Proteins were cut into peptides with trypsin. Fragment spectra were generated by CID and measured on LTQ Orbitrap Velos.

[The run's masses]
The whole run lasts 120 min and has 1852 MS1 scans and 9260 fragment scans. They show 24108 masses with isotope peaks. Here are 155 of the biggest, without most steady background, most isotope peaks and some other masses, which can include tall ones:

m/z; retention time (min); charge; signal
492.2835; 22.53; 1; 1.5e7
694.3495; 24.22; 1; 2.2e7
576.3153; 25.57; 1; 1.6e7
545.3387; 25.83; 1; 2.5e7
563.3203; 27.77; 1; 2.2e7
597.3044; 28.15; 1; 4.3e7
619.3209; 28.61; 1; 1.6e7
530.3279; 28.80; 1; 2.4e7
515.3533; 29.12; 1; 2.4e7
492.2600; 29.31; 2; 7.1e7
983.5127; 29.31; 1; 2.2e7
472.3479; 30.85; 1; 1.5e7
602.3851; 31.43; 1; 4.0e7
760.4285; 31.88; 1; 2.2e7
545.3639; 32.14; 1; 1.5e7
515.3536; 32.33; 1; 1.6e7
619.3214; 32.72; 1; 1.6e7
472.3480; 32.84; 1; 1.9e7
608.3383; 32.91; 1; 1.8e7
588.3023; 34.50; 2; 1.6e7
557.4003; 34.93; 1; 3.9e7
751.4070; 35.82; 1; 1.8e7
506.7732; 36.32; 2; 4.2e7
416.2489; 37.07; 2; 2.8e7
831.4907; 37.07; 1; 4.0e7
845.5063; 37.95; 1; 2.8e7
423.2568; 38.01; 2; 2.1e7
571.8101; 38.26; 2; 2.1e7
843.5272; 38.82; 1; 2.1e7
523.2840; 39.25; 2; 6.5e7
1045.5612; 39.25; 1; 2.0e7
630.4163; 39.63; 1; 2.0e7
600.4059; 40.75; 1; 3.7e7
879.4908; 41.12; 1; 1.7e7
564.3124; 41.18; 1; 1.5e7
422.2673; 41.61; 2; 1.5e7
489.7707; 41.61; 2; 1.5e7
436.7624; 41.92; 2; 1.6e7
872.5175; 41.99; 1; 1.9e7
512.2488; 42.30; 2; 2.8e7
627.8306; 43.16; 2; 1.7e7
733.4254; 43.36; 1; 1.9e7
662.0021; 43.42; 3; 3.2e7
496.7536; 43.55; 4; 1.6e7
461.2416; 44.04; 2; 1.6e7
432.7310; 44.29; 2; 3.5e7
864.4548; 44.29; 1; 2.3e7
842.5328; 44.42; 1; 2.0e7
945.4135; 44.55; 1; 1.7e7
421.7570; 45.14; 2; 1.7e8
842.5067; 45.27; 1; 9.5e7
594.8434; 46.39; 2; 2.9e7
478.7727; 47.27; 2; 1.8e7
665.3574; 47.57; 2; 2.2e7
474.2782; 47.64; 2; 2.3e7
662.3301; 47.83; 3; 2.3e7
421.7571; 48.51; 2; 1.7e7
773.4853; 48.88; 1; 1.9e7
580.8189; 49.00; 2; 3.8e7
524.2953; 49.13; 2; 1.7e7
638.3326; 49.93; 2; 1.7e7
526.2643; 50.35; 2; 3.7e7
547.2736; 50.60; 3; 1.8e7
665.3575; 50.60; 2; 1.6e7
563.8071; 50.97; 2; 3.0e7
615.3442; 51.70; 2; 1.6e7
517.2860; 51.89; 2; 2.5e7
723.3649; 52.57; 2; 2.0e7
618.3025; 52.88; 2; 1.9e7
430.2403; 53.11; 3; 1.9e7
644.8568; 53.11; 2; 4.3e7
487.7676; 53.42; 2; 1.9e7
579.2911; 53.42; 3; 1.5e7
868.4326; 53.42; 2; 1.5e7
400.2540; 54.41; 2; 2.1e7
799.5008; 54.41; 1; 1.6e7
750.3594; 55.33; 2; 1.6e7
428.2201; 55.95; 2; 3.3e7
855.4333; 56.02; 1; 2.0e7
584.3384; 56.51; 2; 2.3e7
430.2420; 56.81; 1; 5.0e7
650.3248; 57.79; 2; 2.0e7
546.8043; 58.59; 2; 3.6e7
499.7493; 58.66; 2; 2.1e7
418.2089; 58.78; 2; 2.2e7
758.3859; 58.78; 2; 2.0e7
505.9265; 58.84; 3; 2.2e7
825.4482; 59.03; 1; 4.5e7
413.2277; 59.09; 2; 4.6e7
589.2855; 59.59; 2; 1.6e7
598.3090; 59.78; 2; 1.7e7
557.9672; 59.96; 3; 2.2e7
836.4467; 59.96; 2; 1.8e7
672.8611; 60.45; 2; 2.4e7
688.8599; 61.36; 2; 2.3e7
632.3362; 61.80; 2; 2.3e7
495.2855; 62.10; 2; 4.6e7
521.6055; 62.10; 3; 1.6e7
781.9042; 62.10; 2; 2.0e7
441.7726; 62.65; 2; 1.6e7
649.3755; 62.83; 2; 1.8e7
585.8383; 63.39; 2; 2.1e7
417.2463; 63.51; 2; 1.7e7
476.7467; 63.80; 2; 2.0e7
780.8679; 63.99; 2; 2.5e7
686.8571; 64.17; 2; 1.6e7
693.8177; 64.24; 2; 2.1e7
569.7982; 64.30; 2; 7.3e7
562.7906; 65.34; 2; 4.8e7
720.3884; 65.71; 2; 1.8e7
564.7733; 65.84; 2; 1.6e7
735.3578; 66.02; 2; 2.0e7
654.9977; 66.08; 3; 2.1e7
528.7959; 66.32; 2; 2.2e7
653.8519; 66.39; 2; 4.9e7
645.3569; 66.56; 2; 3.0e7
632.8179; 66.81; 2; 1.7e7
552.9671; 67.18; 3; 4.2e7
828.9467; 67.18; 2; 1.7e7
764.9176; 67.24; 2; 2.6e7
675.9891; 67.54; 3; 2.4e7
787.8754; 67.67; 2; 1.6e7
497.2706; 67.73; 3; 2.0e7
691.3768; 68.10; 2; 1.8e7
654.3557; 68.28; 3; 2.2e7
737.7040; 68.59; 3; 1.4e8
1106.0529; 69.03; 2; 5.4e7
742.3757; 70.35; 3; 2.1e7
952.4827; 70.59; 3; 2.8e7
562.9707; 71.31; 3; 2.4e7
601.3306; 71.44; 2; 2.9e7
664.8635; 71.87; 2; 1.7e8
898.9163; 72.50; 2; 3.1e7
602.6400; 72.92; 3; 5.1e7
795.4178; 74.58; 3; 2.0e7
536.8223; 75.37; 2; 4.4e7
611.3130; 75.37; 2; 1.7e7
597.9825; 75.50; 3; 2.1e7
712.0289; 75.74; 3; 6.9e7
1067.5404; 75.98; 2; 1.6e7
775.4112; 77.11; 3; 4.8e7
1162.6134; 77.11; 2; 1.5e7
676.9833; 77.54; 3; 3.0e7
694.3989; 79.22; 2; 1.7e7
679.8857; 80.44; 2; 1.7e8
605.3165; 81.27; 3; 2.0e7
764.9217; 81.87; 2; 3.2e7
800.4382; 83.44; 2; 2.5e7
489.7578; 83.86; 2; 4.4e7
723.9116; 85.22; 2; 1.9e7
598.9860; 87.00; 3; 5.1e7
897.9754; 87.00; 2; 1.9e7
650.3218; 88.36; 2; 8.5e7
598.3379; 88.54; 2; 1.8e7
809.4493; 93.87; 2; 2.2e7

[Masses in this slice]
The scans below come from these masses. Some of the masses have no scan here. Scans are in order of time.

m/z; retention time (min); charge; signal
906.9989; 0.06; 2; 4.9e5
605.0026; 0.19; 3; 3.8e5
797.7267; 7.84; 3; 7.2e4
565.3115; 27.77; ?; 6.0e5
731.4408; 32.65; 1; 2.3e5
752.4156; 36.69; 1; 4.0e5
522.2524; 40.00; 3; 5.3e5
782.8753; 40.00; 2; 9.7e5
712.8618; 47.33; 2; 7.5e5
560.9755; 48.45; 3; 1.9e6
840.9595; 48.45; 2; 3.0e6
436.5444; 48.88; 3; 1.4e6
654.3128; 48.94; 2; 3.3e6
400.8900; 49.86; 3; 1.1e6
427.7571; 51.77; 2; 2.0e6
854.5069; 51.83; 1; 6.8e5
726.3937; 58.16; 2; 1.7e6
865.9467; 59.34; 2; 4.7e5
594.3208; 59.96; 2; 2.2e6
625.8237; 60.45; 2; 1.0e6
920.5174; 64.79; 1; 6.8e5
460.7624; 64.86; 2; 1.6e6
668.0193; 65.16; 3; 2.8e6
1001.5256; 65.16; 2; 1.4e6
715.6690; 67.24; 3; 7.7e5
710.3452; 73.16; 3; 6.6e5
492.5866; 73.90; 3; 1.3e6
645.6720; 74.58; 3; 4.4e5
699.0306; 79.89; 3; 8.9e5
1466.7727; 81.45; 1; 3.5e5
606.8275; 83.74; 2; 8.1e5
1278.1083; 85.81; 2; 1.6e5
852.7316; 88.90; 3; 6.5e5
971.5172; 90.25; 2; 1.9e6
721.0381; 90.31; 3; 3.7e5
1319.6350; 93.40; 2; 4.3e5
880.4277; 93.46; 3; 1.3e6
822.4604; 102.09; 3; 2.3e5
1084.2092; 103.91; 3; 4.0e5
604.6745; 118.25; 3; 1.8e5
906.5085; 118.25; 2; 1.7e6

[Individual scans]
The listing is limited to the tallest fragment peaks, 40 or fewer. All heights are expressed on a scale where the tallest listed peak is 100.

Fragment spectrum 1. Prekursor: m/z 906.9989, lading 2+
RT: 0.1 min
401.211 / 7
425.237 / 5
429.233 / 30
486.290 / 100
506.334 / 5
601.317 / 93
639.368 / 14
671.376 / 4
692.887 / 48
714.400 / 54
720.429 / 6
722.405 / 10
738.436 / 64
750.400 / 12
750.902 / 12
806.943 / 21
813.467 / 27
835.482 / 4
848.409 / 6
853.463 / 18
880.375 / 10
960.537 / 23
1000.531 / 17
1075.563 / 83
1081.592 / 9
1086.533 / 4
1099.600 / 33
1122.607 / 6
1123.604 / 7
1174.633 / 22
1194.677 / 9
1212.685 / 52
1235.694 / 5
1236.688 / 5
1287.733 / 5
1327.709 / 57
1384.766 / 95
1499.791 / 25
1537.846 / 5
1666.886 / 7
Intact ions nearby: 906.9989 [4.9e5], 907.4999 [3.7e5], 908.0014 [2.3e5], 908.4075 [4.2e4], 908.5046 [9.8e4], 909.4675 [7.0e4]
Proposed peptide: SLLDPLVN(deam)FVLDPIEK
Reliability: 99%
Interpreted peaks: y4+ 486.290, y5+ 601.317, y6+ 714.400, y7+ 813.467, y8+ 960.537, y9+ 1075.563, y10+ 1174.633, y12+ 1384.766, y12++ 692.887, y13+ 1499.791, y13++ 750.400, y14++ 806.943, b4+ 429.233, b6+ 639.368, b7+ 738.436, b8+ 853.463, b9+ 1000.531, b10+ 1099.600, b11+ 1212.685, b12+ 1327.709, b14+ 1537.846, b15+ 1666.886, b7-H2O+ 720.429, b10-H2O+ 1081.592, b11-H2O+ 1194.677, int. DPLV 425.237, int. PLVN(deam)FV 671.376, y13++ isotope 750.902

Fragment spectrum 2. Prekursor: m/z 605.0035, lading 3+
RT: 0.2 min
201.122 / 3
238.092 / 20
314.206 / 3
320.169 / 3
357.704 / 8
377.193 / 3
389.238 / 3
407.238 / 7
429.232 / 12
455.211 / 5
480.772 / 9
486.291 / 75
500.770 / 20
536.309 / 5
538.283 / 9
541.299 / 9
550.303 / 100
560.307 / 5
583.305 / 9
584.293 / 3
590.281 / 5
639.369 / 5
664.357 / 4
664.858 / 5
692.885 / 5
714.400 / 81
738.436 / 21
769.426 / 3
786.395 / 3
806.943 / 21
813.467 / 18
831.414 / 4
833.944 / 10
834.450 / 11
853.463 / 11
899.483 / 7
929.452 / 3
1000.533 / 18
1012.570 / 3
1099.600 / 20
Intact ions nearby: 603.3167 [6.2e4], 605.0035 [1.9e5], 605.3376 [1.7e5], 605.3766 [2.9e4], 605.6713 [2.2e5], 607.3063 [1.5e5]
The same neutral mass as scan 1, in a different charge state and at about the same time. Shared peaks include that scan's b8+, b9+, b10+, y4+, y6+, y7+, y12++ and y14++.
Proposed peptide: SLLDPLVN(deam)FVLDPIEK
Reliability: 99%
Interpreted peaks: y3+ 389.238, y4+ 486.291, y6+ 714.400, y6++ 357.704, y7+ 813.467, y7++ 407.238, y8++ 480.772, y9++ 538.283, y12++ 692.885, y14++ 806.943, b2+ 201.122, b3+ 314.206, b4+ 429.232, b6+ 639.369, b7+ 738.436, b8+ 853.463, b9+ 1000.533, b10+ 1099.600, y5-H2O+ 583.305, y5-NH3+ 584.293, int. DPIE 455.211

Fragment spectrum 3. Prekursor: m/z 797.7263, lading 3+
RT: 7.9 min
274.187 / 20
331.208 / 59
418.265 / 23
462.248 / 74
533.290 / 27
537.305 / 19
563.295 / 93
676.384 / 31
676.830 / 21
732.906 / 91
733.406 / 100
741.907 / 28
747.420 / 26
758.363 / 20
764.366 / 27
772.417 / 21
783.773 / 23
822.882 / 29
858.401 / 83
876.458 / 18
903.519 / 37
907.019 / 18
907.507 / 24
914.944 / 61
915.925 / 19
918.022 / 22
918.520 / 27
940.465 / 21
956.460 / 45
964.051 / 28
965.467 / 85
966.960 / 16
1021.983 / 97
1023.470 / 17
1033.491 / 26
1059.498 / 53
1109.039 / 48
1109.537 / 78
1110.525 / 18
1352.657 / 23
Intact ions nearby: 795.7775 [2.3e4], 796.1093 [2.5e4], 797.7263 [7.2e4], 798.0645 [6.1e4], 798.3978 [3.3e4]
Proposed peptide: GPLN(deam)TPLSDVEEVYEALTMGVR
Reliability: 80%
Interpreted peaks: y2+ 274.187, y3+ 331.208, y4+ 462.248, y5+ 563.295, y6+ 676.384, y7+ 747.420, y8+ 876.458, b13+ 1352.657

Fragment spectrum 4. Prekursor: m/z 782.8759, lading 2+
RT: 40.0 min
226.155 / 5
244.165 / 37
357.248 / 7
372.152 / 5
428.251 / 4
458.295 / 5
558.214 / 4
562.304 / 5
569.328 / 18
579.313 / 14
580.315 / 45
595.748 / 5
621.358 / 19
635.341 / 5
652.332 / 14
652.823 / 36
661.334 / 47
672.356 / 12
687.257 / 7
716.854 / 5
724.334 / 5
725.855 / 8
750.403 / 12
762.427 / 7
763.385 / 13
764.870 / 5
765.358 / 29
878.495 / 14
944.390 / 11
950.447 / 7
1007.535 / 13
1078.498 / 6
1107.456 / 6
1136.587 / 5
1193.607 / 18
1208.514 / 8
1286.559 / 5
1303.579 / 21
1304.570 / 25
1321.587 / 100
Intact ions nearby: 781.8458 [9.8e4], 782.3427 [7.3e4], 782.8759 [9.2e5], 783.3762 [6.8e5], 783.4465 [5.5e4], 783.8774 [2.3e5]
Proposed peptide: NEQGEEKEYTIPK
Reliability: 99%
Interpreted peaks: y2+ 244.165, y3+ 357.248, y4+ 458.295, y5+ 621.358, y6+ 750.403, y7+ 878.495, y8+ 1007.535, y9+ 1136.587, y10+ 1193.607, y11++ 661.334, y12++ 725.855, b3+ 372.152, b5+ 558.214, b6+ 687.257, b8+ 944.390, b9+ 1107.456, b10+ 1208.514, b11+ 1321.587, y2-H2O+ 226.155, y11-H2O++ 652.332, y11-NH3++ 652.823, y12-H2O++ 716.854, b10-H2O++ 595.748, b11-H2O+ 1303.579, b11-NH3+ 1304.570

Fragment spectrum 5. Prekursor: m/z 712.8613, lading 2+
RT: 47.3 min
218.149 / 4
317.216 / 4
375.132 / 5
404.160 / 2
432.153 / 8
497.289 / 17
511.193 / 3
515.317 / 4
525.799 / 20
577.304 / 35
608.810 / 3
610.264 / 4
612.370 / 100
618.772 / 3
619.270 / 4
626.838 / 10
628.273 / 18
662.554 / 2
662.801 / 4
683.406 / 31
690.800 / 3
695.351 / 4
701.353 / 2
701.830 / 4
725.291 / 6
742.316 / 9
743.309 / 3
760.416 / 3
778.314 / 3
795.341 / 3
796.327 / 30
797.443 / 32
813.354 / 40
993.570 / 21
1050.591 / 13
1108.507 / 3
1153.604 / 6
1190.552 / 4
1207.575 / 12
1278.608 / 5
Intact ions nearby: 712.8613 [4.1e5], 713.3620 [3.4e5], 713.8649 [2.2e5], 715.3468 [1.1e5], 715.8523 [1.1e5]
Proposed peptide: GDVCGPVNAPPTVAK
Reliability: 99%
Interpreted peaks: y2+ 218.149, y3+ 317.216, y5+ 515.317, y6+ 612.370, y7+ 683.406, y8+ 797.443, y10+ 993.570, y10++ 497.289, y11+ 1050.591, y11++ 525.799, y12+ 1153.604, y12++ 577.304, y13++ 626.838, b4+ 375.132, b5+ 432.153, b7+ 628.273, b8+ 742.316, b9+ 813.354, b12+ 1108.507, b13+ 1207.575, b14+ 1278.608, b6-H2O+ 511.193, b7-H2O+ 610.264, b8-NH3+ 725.291, b9-H2O+ 795.341, b9-NH3+ 796.327, b13-NH3+ 1190.552, a5+ 404.160

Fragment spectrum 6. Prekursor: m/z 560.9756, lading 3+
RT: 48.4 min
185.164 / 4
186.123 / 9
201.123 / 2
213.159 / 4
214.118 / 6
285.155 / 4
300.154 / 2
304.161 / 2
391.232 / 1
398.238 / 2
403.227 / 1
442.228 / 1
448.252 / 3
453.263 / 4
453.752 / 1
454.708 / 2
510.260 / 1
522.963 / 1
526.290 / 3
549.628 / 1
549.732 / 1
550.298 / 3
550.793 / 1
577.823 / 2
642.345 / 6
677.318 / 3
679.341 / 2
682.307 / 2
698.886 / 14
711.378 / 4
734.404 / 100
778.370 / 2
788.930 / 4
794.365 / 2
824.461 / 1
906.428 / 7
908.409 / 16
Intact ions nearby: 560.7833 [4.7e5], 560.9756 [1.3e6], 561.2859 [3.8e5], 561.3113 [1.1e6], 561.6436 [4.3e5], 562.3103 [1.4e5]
Proposed peptide: NVALEEPVKPESAVAK
Reliability: 90%
Interpreted peaks: y11++ 577.823, y12++ 642.345, y13++ 698.886, y14++ 734.404, y15+++ 522.963, b2+ 214.118, b3+ 285.155, b4+ 398.238, y2-NH3+ 201.123, b5-NH3+ 510.260, a2+ 186.123, int. KPES 442.228

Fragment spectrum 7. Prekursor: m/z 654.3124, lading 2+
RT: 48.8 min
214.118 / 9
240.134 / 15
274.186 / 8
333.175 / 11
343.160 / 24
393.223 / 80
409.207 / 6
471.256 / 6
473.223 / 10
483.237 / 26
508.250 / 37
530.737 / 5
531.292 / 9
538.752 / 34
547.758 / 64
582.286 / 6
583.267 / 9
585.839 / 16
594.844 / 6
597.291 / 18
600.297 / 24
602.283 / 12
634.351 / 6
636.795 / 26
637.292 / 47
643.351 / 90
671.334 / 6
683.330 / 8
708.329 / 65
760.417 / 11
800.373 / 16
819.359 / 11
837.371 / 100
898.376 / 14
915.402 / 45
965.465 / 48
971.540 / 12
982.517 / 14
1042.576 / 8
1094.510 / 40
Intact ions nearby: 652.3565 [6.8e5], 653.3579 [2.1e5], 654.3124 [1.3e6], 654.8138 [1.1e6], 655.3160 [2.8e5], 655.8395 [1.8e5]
Proposed peptide: NVEKEAEDFAR
Reliability: 99%
Interpreted peaks: y3+ 393.223, y4+ 508.250, y5+ 637.292, y6+ 708.329, y7+ 837.371, y8+ 965.465, y8++ 483.237, y9+ 1094.510, y9++ 547.758, y10++ 597.291, b2+ 214.118, b3+ 343.160, b4+ 471.256, b5+ 600.297, b6+ 671.334, b7+ 800.373, b8+ 915.402, y7-H2O+ 819.359, y9-H2O++ 538.752, b5-H2O+ 582.286, b5-NH3+ 583.267, b8-NH3+ 898.376

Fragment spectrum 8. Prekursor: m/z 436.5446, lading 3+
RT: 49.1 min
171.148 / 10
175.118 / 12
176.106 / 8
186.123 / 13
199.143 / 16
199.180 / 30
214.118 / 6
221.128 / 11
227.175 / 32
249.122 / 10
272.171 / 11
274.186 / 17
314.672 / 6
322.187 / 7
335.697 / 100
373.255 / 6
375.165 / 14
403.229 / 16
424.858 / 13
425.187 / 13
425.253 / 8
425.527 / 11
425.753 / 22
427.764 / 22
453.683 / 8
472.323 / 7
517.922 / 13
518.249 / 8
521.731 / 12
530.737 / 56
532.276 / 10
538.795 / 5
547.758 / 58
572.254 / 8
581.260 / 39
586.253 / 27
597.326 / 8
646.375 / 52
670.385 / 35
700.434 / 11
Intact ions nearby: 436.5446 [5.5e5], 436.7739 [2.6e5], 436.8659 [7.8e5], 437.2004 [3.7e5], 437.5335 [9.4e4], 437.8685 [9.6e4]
Proposed peptide: NVEKEAEDFAR
Reliability: 60%
Interpreted peaks: y1+ 175.118, y9++ 547.758, b2+ 214.118, a2+ 186.123

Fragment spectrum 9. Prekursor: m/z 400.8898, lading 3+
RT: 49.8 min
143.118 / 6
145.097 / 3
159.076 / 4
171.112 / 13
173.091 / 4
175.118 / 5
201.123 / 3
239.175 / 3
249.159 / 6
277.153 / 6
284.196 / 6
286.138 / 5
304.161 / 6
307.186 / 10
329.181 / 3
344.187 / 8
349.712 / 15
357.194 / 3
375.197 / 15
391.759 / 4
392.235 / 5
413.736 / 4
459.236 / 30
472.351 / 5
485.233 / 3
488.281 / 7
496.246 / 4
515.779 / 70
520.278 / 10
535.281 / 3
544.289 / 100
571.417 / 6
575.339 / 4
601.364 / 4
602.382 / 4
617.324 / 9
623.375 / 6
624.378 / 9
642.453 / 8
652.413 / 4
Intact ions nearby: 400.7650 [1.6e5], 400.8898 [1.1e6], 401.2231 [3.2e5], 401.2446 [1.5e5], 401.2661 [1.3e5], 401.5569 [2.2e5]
Proposed peptide: LGLDGKELAER
Reliability: 99%
Interpreted peaks: y1+ 175.118, y2+ 304.161, y3+ 375.197, y4+ 488.281, y5+ 617.324, y8++ 459.236, y9++ 515.779, y9+++ 344.187, y10++ 544.289, b2+ 171.112, b3+ 284.196, b7++ 357.194, b8++ 413.736, y10-H2O++ 535.281, a2+ 143.118, int. GLD 286.138

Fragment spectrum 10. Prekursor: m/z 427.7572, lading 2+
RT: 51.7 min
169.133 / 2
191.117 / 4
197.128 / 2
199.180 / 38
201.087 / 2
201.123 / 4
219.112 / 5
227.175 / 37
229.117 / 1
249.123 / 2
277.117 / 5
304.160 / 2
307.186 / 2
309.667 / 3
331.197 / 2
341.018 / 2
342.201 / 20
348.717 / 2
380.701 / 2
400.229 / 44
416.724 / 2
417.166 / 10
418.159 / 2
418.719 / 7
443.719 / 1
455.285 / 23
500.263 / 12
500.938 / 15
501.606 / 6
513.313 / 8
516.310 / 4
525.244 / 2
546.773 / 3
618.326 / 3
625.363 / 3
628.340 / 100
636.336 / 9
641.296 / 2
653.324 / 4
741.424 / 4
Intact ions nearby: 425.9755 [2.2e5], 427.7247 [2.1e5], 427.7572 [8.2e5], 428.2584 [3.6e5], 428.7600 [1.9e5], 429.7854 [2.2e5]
Proposed peptide: ILDIPQR
Reliability: 90%
Interpreted peaks: y3+ 400.229, y4+ 513.313, y5+ 628.340, y6+ 741.424, b2+ 227.175, b3+ 342.201, b4+ 455.285, a2+ 199.180, int. LD-CO 201.123, int. LD 229.117

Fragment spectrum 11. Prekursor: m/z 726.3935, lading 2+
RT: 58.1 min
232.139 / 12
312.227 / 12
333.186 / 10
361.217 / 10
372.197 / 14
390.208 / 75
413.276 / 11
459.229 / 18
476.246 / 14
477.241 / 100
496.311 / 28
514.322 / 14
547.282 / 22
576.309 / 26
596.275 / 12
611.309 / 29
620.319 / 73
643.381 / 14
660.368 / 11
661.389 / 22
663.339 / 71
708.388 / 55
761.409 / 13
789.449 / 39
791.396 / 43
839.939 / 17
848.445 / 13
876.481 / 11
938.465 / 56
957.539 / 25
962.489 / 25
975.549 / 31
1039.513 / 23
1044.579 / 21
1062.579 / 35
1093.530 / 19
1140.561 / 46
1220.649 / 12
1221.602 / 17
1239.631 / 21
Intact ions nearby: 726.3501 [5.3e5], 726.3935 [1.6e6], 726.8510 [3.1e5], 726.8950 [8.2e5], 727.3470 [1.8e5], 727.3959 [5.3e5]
Proposed peptide: IVVTTFQSVSGTGR
Reliability: 99%
Interpreted peaks: y2+ 232.139, y3+ 333.186, y4+ 390.208, y5+ 477.241, y6+ 576.309, y7+ 663.339, y8+ 791.396, y9+ 938.465, y10+ 1039.513, y11+ 1140.561, y12+ 1239.631, y12++ 620.319, b3+ 312.227, b4+ 413.276, b5+ 514.322, b6+ 661.389, b7+ 789.449, b8+ 876.481, b9+ 975.549, b10+ 1062.579, b12+ 1220.649, y4-H2O+ 372.197, y5-H2O+ 459.229, y12-H2O++ 611.309, b5-H2O+ 496.311, b6-H2O+ 643.381, b9-H2O+ 957.539

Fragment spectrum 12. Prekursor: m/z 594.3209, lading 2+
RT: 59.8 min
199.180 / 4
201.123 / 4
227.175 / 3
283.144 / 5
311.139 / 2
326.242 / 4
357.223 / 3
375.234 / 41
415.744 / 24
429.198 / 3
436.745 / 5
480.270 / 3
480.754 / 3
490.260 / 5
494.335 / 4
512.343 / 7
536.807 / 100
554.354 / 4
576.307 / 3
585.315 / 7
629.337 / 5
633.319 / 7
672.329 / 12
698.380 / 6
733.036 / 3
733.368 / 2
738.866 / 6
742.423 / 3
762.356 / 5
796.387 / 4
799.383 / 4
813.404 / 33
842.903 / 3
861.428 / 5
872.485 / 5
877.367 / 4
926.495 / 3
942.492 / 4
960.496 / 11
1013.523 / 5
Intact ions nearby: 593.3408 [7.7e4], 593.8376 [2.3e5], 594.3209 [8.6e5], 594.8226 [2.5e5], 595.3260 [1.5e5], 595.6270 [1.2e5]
Proposed peptide: DLEAIRDLSR
Reliability: 99%
Interpreted peaks: y3+ 375.234, y4+ 490.260, y7++ 415.744, y8++ 480.270, y9++ 536.807, b4+ 429.198, b6+ 698.380, b7+ 813.404, b8+ 926.495, b9+ 1013.523, y3-H2O+ 357.223, y5-NH3+ 629.337, y6-NH3+ 742.423, y8-NH3+ 942.492, b7-NH3+ 796.387, a2+ 201.123, precursor-H2O++ 585.315

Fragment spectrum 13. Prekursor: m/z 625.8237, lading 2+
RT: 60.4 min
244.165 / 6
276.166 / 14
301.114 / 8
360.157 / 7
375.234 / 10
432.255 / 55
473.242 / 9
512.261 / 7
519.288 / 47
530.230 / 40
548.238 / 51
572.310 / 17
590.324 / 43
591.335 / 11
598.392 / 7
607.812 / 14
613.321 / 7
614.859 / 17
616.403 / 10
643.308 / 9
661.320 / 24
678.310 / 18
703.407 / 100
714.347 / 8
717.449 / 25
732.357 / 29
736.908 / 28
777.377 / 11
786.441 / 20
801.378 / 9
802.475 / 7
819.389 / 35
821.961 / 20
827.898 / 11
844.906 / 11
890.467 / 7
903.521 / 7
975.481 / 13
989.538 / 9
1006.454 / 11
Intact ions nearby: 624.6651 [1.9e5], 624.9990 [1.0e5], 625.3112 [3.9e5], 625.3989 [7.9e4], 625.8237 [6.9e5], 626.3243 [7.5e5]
Proposed peptide: SMETVIASGVTR
Reliability: 99%
Interpreted peaks: y2+ 276.166, y3+ 375.234, y4+ 432.255, y5+ 519.288, y6+ 590.324, y7+ 703.407, y8+ 802.475, y9+ 903.521, b5+ 548.238, b6+ 661.320, b7+ 732.357, b8+ 819.389, b10+ 975.481, y6-H2O+ 572.310, b5-H2O+ 530.230, b6-H2O+ 643.308, b7-H2O+ 714.347, b8-H2O+ 801.378

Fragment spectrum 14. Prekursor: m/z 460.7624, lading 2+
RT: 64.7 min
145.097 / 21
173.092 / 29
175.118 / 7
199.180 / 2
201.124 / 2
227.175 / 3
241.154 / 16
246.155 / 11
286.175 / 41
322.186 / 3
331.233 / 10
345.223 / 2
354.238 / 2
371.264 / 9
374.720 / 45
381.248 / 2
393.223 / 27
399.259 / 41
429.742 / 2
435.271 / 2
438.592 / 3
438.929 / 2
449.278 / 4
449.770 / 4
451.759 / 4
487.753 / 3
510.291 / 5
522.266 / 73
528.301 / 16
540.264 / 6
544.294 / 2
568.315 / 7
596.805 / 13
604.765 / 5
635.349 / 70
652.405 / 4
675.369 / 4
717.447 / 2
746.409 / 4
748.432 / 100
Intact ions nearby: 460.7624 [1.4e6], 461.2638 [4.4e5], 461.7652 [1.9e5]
Proposed peptide: TALLEFAR
Reliability: 99%
Interpreted peaks: y1+ 175.118, y2+ 246.155, y3+ 393.223, y4+ 522.266, y5+ 635.349, y6+ 748.432, y6++ 374.720, b2+ 173.092, b3+ 286.175, b4+ 399.259, b5+ 528.301, b6+ 675.369, b7+ 746.409, b4-H2O+ 381.248, b5-H2O+ 510.291, a2+ 145.097, a4+ 371.264, precursor-H2O++ 451.759, int. LL-CO 199.180, int. LL 227.175

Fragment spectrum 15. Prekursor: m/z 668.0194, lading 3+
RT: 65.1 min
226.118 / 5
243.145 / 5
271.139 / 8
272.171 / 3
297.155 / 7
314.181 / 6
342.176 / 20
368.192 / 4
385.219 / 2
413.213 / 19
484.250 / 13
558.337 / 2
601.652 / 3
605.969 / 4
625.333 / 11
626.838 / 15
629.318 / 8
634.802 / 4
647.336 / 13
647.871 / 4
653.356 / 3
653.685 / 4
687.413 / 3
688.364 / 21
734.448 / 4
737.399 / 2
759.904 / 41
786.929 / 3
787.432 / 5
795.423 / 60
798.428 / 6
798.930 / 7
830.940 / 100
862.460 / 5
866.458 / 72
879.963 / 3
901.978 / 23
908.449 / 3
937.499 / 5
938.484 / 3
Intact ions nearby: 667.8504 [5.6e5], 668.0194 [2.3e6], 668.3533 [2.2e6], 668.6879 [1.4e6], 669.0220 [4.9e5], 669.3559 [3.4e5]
Proposed peptide: AGAAAAAPAEEKTEFDVILK
Reliability: 90%
Interpreted peaks: y6+ 734.448, y13++ 759.904, y14++ 795.423, y15++ 830.940, y16++ 866.458, y17++ 901.978, y17+++ 601.652, y18++ 937.499, y18+++ 625.333, b4+ 271.139, b5+ 342.176, b6+ 413.213, b7+ 484.250, b14++ 634.802, a4+ 243.145, a5+ 314.181, a6+ 385.219

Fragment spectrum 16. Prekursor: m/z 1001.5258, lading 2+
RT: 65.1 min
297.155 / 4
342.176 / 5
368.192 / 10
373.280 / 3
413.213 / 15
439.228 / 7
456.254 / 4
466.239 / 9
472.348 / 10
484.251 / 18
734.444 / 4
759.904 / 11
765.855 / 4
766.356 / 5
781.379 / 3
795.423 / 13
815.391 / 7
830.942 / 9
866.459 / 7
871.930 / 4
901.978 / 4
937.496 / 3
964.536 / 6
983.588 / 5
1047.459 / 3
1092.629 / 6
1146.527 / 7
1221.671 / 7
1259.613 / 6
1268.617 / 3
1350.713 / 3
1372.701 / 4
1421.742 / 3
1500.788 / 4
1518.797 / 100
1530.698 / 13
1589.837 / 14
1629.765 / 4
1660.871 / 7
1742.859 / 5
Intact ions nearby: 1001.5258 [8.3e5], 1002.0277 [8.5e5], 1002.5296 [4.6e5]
The same neutral mass as scan 15, in a different charge state and at about the same time. The peaks in common include scan 15's b7+, y6+, y13++, y14++, y15++, y16++, y17++ and y18++.
Proposed peptide: AGAAAAAPAEEKTEFDVILK
Reliability: 99%
Interpreted peaks: y3+ 373.280, y4+ 472.348, y6+ 734.444, y8+ 964.536, y9+ 1092.629, y10+ 1221.671, y11+ 1350.713, y12+ 1421.742, y13+ 1518.797, y13++ 759.904, y14+ 1589.837, y14++ 795.423, y15+ 1660.871, y15++ 830.942, y16++ 866.459, y17++ 901.978, y18++ 937.496, b5+ 342.176, b6+ 413.213, b7+ 484.251, b10+ 781.379, b14+ 1268.617, b16+ 1530.698, b16++ 765.855, b17+ 1629.765, b17++ 815.391, b18+ 1742.859, b18++ 871.930, y13-H2O+ 1500.788, b7-H2O+ 466.239, a7+ 456.254, b16++ isotope 766.356

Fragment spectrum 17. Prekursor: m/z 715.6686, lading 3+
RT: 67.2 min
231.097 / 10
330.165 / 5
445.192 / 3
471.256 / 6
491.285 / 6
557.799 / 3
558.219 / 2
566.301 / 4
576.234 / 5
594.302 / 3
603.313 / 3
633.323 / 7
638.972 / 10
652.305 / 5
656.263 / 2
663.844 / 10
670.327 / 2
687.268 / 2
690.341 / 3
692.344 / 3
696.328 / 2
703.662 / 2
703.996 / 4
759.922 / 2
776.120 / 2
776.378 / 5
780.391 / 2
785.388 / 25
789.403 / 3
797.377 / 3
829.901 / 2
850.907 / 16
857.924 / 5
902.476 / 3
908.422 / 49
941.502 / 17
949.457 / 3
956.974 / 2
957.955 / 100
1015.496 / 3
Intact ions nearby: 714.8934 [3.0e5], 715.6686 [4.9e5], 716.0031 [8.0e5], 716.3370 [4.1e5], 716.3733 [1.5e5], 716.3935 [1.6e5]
Proposed peptide: TEVDMENPDLVIHPGMYGK
Reliability: 90%
Interpreted peaks: y6+ 652.305, y12++ 663.844, y14++ 785.388, y15++ 850.907, y16++ 908.422, y17++ 957.955, y17+++ 638.972, b2+ 231.097, b3+ 330.165, b4+ 445.192, b5+ 576.234, y14-H2O++ 776.378, b5-H2O+ 558.219, b6-H2O+ 687.268

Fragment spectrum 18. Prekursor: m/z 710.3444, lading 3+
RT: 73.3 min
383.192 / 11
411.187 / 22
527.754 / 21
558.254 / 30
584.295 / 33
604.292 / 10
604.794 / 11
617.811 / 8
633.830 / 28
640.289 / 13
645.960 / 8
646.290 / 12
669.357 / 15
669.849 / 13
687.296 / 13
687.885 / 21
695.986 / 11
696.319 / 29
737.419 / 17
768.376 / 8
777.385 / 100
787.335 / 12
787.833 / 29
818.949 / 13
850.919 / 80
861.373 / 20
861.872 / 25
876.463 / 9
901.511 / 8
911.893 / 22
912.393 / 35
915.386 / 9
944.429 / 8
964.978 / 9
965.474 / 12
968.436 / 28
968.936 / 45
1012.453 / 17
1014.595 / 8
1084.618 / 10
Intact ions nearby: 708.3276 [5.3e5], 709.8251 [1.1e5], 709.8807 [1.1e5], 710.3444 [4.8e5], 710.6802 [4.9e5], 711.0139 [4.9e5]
Proposed peptide: EADLFESAVIN(deam)GNHASGLAGR
Reliability: 60%
Also possible: EADLFESAVINGN(deam)HASGLAGR [10%]
Interpreted peaks (top candidate): y11++ 527.754, y12++ 584.295, y13++ 633.830, y16++ 777.385, y17++ 850.919, y19++ 964.978, y16-H2O++ 768.376, b4-H2O+ 411.187, b5-H2O+ 558.254, b6-H2O+ 687.296, b9-H2O+ 944.429, y19++ isotope 965.474

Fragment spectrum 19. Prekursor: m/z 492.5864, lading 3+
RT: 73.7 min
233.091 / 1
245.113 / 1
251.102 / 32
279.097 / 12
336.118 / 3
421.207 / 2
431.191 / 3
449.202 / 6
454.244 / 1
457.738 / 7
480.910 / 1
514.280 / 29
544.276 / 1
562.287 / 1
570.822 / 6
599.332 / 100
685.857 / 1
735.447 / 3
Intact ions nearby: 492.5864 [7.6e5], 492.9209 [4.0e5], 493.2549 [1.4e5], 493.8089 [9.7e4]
Proposed peptide: DYGLIDSVITSHR
Reliability: 90%
Interpreted peaks: y8++ 457.738, y9++ 514.280, y10++ 570.822, y11++ 599.332, y12+++ 454.244, b2+ 279.097, b3+ 336.118, b4+ 449.202, b5+ 562.287, b4-H2O+ 431.191, b5-H2O+ 544.276, a2+ 251.102, a4+ 421.207

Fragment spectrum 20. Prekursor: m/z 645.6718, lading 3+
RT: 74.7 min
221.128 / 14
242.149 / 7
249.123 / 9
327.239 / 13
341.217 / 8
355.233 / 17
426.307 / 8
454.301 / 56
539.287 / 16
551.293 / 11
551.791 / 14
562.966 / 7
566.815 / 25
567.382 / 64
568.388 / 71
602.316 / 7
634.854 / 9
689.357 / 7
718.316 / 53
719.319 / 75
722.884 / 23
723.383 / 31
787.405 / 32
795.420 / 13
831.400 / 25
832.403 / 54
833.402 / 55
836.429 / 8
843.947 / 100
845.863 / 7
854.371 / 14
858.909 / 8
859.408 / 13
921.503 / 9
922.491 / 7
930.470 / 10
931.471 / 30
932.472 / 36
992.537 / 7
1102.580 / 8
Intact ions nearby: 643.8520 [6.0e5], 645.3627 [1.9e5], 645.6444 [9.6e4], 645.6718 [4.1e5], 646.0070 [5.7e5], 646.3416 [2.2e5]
Proposed peptide: TFLQ(deam)GIASQDILKQDEK
Reliability: 70%
Interpreted peaks: y10++ 602.316, y13++ 722.884, y14++ 787.405, y15++ 843.947, y15+++ 562.966, b2+ 249.123, a2+ 221.128, y13++ isotope 723.383

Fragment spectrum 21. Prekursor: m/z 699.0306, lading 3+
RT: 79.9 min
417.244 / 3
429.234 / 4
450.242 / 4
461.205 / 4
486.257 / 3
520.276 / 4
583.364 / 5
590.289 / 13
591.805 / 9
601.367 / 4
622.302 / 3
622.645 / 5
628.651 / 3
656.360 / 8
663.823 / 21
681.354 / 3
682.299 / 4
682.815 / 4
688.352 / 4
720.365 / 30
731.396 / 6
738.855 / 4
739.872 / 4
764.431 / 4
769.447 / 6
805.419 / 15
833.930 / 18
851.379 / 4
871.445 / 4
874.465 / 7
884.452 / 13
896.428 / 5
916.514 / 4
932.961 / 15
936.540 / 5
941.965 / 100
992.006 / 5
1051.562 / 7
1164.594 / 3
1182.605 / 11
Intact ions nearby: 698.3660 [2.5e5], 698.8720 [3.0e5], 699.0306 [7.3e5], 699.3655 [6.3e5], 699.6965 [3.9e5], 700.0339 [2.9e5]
Proposed peptide: LVDTGGILFGDDHPLGEAIR
Reliability: 90%
Interpreted peaks: y11++ 590.289, y12++ 663.823, y13++ 720.365, y15++ 805.419, y16++ 833.930, y17++ 884.452, y18++ 941.965, b4+ 429.234, b5+ 486.257, b7+ 656.360, b8+ 769.447, b9+ 916.514, y18-H2O++ 932.961

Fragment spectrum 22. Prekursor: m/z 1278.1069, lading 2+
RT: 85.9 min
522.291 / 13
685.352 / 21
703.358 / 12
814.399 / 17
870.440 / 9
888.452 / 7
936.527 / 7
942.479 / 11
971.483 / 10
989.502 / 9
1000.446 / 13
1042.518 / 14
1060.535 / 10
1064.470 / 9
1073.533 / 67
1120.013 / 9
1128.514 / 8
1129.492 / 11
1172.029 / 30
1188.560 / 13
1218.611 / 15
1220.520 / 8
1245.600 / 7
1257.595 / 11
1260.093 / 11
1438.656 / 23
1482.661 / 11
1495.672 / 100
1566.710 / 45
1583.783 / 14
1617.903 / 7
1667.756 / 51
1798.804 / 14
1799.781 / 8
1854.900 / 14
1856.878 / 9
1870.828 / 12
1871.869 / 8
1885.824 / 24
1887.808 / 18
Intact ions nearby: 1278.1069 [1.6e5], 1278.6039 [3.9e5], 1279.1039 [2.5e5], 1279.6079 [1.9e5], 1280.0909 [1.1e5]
Proposed peptide: VLSQIESMTAGYSDMKEYFVEK
Reliability: 99%
Interpreted peaks: y4+ 522.291, y5+ 685.352, y6+ 814.399, y7+ 942.479, y8+ 1073.533, y9+ 1188.560, y11+ 1438.656, y12+ 1495.672, y13+ 1566.710, y14+ 1667.756, y15+ 1798.804, y16+ 1885.824, y18++ 1064.470, y19++ 1128.514, y20++ 1172.029, b8+ 888.452, b9+ 989.502, b10+ 1060.535, b14+ 1482.661, b17+ 1870.828, y10-H2O+ 1257.595, y19-NH3++ 1120.013, b8-H2O+ 870.440, b9-H2O+ 971.483, b10-H2O+ 1042.518

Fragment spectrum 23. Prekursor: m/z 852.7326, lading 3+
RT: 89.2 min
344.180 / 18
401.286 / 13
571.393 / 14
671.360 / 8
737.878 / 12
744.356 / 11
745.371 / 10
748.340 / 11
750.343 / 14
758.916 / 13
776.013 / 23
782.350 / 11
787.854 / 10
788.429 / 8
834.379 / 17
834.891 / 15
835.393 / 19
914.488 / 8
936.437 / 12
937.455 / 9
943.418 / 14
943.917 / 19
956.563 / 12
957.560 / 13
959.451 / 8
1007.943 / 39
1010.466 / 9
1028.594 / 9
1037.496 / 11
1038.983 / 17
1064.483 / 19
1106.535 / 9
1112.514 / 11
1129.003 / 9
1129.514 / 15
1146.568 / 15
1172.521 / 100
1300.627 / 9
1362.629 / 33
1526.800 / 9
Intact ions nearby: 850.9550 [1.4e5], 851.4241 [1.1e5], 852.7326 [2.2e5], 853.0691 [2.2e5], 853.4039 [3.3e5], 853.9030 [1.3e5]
Relative to scan 22, this peptide measures about 0.98 Da heavier. Recurring here: scan 22's y18++. Shifted by that mass, divided by the ion's charge: that scan's y19++ to 1129.003, y20++ to 1172.521.
Proposed peptide: VLSQ(deam)IESMTAGYSDMKEYFVEK
Reliability: 90%
Interpreted peaks: y12++ 748.340, y14++ 834.379, y16++ 943.418, y17++ 1007.943, y18++ 1064.483, y19++ 1129.003, y20++ 1172.521, b6+ 671.360, y16++ isotope 943.917, y19++ isotope 1129.514

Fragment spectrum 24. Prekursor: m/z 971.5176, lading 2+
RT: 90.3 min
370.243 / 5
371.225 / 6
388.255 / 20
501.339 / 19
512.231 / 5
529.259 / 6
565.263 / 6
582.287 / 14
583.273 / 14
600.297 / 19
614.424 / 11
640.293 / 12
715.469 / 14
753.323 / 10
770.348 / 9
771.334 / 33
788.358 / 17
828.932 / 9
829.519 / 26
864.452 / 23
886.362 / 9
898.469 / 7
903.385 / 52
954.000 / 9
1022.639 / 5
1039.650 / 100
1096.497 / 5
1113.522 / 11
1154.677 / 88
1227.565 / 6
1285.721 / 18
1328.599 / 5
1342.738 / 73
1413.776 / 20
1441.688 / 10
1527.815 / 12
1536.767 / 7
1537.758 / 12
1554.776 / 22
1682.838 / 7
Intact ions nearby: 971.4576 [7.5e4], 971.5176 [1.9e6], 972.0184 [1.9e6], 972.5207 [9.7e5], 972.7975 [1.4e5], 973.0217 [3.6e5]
Proposed peptide: TLAENAGMDPINTLIQLK
Reliability: 99%
Interpreted peaks: y3+ 388.255, y4+ 501.339, y5+ 614.424, y6+ 715.469, y7+ 829.519, y9+ 1039.650, y10+ 1154.677, y11+ 1285.721, y12+ 1342.738, y13+ 1413.776, y14+ 1527.815, y15++ 828.932, y16++ 864.452, b5+ 529.259, b6+ 600.297, b8+ 788.358, b9+ 903.385, b11+ 1113.522, b12+ 1227.565, b14+ 1441.688, b15+ 1554.776, b16+ 1682.838, y3-H2O+ 370.243, y3-NH3+ 371.225, b5-NH3+ 512.231, b6-H2O+ 582.287, b6-NH3+ 583.273, b7-NH3+ 640.293, b8-H2O+ 770.348, b8-NH3+ 771.334, b9-NH3+ 886.362, b11-NH3+ 1096.497, b15-H2O+ 1536.767, b15-NH3+ 1537.758

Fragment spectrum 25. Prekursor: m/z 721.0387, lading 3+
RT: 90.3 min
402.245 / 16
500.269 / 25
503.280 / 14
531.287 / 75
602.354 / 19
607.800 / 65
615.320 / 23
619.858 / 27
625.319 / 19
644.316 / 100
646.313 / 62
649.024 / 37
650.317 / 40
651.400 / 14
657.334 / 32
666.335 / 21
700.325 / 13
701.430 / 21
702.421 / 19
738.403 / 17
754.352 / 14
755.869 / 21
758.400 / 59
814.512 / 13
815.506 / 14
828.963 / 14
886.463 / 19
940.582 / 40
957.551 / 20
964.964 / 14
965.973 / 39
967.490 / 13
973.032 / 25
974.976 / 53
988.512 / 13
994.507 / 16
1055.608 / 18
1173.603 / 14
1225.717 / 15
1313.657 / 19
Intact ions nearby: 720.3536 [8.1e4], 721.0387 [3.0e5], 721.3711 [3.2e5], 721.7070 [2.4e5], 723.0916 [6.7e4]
Proposed peptide: VLPQ(deam)ESQ(deam)YLIGTIADENLR
Reliability: 70%
Interpreted peaks: y3+ 402.245, y4+ 531.287, y5+ 646.313, y9+ 988.512, y17++ 974.976, y17+++ 650.317, b10+ 1173.603, y6-NH3+ 700.325, y17-H2O++ 965.973, b12-H2O+ 1313.657

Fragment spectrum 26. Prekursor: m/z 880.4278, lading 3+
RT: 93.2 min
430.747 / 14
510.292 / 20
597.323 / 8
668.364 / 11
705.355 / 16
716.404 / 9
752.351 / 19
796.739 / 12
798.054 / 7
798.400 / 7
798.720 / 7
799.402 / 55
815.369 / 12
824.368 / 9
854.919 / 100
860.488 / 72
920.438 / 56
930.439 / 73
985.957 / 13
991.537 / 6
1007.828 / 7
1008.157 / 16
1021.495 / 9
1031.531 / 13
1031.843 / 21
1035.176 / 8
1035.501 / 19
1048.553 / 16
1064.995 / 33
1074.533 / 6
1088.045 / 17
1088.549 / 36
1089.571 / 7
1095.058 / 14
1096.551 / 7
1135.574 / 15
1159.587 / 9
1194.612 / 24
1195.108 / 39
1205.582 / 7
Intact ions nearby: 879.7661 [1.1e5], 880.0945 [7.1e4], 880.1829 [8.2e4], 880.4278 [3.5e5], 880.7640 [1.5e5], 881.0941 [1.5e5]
Proposed peptide: VEPAISAMMPQYNASGMPAFVEGIK via the M+1 peak
Reliability: 90%
Interpreted peaks: y8+ 860.488, y8++ 430.747, y9+ 991.537, y10+ 1048.553, y11+ 1135.574, y16++ 854.919, y17++ 920.438, y18++ 985.957, y20++ 1064.995, y23++ 1205.582, b5+ 510.292, b6+ 597.323, b7+ 668.364, b8+ 799.402, b9+ 930.439, y10-NH3+ 1031.531

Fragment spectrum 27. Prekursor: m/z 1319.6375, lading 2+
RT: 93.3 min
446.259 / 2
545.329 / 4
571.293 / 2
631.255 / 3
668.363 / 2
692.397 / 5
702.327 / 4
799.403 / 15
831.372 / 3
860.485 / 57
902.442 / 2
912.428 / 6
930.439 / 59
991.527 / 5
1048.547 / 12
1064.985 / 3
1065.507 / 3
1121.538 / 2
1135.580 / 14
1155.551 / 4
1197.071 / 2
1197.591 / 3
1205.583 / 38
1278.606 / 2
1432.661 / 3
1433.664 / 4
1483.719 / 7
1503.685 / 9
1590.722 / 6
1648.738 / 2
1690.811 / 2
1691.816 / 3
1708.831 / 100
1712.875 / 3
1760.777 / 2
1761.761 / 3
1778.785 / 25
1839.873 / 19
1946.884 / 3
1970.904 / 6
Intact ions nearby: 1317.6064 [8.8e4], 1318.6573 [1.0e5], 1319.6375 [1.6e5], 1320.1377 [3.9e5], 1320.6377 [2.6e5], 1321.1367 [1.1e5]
Proposed peptide: VEPAISAMMPQYNASGMPAFVEGIK
Reliability: 99%
Interpreted peaks: y4+ 446.259, y5+ 545.329, y6+ 692.397, y8+ 860.485, y9+ 991.527, y10+ 1048.547, y11+ 1135.580, y14+ 1483.719, y16+ 1708.831, y17+ 1839.873, y18+ 1970.904, y20++ 1064.985, y21++ 1121.538, y23++ 1205.583, b7+ 668.363, b8+ 799.403, b9+ 930.439, b11+ 1155.551, b13+ 1432.661, b14+ 1503.685, b15+ 1590.722, b17+ 1778.785, b19+ 1946.884, y16-H2O+ 1690.811, y16-NH3+ 1691.816, y23-NH3++ 1197.071, b9-H2O+ 912.428, b17-H2O+ 1760.777, b17-NH3+ 1761.761, a9+ 902.442, int. PAISAM 571.293, b13+ isotope 1433.664

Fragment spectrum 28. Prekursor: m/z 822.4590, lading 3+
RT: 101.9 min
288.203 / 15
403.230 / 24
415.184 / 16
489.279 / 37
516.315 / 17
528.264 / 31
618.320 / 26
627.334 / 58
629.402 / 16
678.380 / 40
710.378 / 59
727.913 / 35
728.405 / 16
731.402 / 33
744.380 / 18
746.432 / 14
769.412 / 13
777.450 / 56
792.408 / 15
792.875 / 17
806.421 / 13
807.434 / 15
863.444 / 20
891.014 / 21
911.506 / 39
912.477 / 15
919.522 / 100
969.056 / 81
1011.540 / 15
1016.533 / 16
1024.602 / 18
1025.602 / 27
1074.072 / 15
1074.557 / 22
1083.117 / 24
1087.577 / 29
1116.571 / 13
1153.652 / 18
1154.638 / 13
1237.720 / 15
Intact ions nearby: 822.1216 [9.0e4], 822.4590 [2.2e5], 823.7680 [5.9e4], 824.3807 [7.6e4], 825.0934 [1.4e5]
Proposed peptide: DLADIVGQVVVPIQNVTELKEGK via the M+1 peak
Reliability: 90%
Interpreted peaks: y12++ 678.380, y13++ 727.913, y14++ 777.450, y16++ 891.014, y17++ 919.522, y18++ 969.056, y19++ 1025.602, y20++ 1083.117, b4+ 415.184, b5+ 528.264, b6+ 627.334

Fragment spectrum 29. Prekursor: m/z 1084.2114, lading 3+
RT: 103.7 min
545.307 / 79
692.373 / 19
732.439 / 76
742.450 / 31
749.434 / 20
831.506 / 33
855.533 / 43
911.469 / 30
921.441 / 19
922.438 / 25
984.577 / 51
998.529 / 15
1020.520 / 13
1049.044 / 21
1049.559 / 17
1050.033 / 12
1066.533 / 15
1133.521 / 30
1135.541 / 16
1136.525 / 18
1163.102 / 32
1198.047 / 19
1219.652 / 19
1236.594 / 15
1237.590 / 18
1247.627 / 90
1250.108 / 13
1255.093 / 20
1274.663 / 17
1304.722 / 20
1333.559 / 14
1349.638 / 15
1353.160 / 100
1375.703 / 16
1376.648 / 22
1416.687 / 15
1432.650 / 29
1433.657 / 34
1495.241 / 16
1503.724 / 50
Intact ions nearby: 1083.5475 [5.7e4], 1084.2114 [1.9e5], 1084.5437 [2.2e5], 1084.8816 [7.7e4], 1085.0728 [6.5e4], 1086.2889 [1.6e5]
Proposed peptide: AFLSPLLIEGPQSGGQ(deam)LTTTTDVDNFPGFPK via the M+2 peak
Reliability: 45%
Also possible: AFLSPLLIEGPQ(deam)SGGQLTTTTDVDNFPGFPK via the M+2 peak [30%]; AFLSPLLIEGPQSGGQLTTTTDVDNFPGFPK via the M+3 peak [10%]
Interpreted peaks (top candidate): y5+ 545.307, y6+ 692.373, y8+ 921.441, y9+ 1020.520, y10+ 1135.541, y11+ 1236.594, b7+ 742.450, b8+ 855.533, b9+ 984.577, y8+ isotope 922.438, y11+ isotope 1237.590

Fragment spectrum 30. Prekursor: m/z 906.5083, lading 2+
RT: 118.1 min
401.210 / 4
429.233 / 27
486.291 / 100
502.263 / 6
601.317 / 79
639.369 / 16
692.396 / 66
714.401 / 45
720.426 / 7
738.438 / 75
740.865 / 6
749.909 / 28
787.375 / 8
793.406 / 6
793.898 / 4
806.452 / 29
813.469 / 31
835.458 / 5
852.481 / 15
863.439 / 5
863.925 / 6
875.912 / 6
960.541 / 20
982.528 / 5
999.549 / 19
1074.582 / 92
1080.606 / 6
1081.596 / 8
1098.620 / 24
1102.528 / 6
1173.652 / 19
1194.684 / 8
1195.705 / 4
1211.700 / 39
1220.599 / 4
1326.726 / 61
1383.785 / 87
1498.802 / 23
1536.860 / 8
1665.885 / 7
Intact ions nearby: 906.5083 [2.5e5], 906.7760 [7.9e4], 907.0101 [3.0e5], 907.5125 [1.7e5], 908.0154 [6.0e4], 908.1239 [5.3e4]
Relative to scan 1, this peptide measures about 0.98 Da lighter. Recurring here: that scan's b4+, b6+, b7+, y4+, y5+, y6+, y7+ and y8+. Shifted by that mass: scan 1's b8+ to 852.481, b9+ to 999.549, b10+ to 1098.620, b11+ to 1211.700, b12+ to 1326.726.
Proposed peptide: SLLDPLVNFVLDPIEK
Reliability: 99%
Interpreted peaks: y4+ 486.291, y5+ 601.317, y6+ 714.401, y7+ 813.469, y8+ 960.541, y9+ 1074.582, y10+ 1173.652, y12+ 1383.785, y12++ 692.396, y13+ 1498.802, y13++ 749.909, y14++ 806.452, b4+ 429.233, b6+ 639.369, b7+ 738.438, b8+ 852.481, b9+ 999.549, b10+ 1098.620, b11+ 1211.700, b12+ 1326.726, b14+ 1536.860, b7-H2O+ 720.426, b8-NH3+ 835.458, b9-NH3+ 982.528, b10-H2O+ 1080.606, b10-NH3+ 1081.596, b11-NH3+ 1194.684

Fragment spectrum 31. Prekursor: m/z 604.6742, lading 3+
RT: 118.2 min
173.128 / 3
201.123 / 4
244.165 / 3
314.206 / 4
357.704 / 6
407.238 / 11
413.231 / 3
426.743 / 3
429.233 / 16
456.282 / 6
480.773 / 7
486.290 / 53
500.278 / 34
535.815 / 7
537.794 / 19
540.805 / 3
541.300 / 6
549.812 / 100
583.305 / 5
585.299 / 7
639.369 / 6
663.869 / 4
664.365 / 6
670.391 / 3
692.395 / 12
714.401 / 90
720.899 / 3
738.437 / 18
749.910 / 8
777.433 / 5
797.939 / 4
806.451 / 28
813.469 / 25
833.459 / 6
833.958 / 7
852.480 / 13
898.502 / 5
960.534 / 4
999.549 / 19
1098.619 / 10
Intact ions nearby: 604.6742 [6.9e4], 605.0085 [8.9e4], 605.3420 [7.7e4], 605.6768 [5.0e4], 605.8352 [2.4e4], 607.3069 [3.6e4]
The same neutral mass as scan 30, at another charge and at about the same time. The peaks in common include that scan's b10+, y4+, y6+, y7+, y8+, y12++, y13++ and y14++.
Proposed peptide: SLLDPLVNFVLDPIEK
Reliability: 99%
Interpreted peaks: y4+ 486.290, y6+ 714.401, y6++ 357.704, y7+ 813.469, y7++ 407.238, y8+ 960.534, y8++ 480.773, y9++ 537.794, y12++ 692.395, y13++ 749.910, y13+++ 500.278, y14++ 806.451, b2+ 201.123, b3+ 314.206, b4+ 429.233, b6+ 639.369, b7+ 738.437, b8+ 852.480, b9+ 999.549, b10+ 1098.619, y5-H2O+ 583.305, y14-NH3++ 797.939, a2+ 173.128, int. PLVNFV 670.391

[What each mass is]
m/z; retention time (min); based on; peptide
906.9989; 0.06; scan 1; SLLDPLVN(deam)FVLDPIEK
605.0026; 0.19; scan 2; SLLDPLVN(deam)FVLDPIEK
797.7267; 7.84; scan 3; GPLN(deam)TPLSDVEEVYEALTMGVR (uncertain)
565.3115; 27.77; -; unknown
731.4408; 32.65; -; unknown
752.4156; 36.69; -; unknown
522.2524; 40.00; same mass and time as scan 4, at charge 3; NEQGEEKEYTIPK
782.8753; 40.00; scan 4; NEQGEEKEYTIPK
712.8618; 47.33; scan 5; GDVCGPVNAPPTVAK
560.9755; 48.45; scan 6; NVALEEPVKPESAVAK
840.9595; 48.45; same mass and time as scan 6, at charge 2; NVALEEPVKPESAVAK
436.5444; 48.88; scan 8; NVEKEAEDFAR (uncertain)
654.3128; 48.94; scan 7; NVEKEAEDFAR
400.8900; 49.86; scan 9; LGLDGKELAER
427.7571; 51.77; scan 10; ILDIPQR
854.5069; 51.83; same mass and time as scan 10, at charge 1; ILDIPQR
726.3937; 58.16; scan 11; IVVTTFQSVSGTGR
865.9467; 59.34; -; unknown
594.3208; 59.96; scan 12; DLEAIRDLSR
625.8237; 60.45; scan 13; SMETVIASGVTR
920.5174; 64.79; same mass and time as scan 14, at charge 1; TALLEFAR
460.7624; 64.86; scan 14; TALLEFAR
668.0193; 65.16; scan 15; AGAAAAAPAEEKTEFDVILK
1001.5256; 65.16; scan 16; AGAAAAAPAEEKTEFDVILK
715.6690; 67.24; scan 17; TEVDMENPDLVIHPGMYGK
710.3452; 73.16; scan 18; EADLFESAVIN(deam)GNHASGLAGR (uncertain)
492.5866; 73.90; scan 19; DYGLIDSVITSHR
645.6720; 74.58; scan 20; TFLQ(deam)GIASQDILKQDEK (uncertain)
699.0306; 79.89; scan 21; LVDTGGILFGDDHPLGEAIR
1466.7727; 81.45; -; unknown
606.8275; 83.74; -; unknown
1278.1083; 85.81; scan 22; VLSQIESMTAGYSDMKEYFVEK
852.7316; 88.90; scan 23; VLSQ(deam)IESMTAGYSDMKEYFVEK
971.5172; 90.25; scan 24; TLAENAGMDPINTLIQLK
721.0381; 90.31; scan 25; VLPQ(deam)ESQ(deam)YLIGTIADENLR (uncertain)
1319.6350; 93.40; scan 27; VEPAISAMMPQYNASGMPAFVEGIK
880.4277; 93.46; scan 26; VEPAISAMMPQYNASGMPAFVEGIK via the M+1 peak
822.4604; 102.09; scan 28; DLADIVGQVVVPIQNVTELKEGK via the M+1 peak
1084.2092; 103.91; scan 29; AFLSPLLIEGPQSGGQ(deam)LTTTTDVDNFPGFPK via the M+2 peak (uncertain)
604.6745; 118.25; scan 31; SLLDPLVNFVLDPIEK
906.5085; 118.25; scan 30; SLLDPLVNFVLDPIEK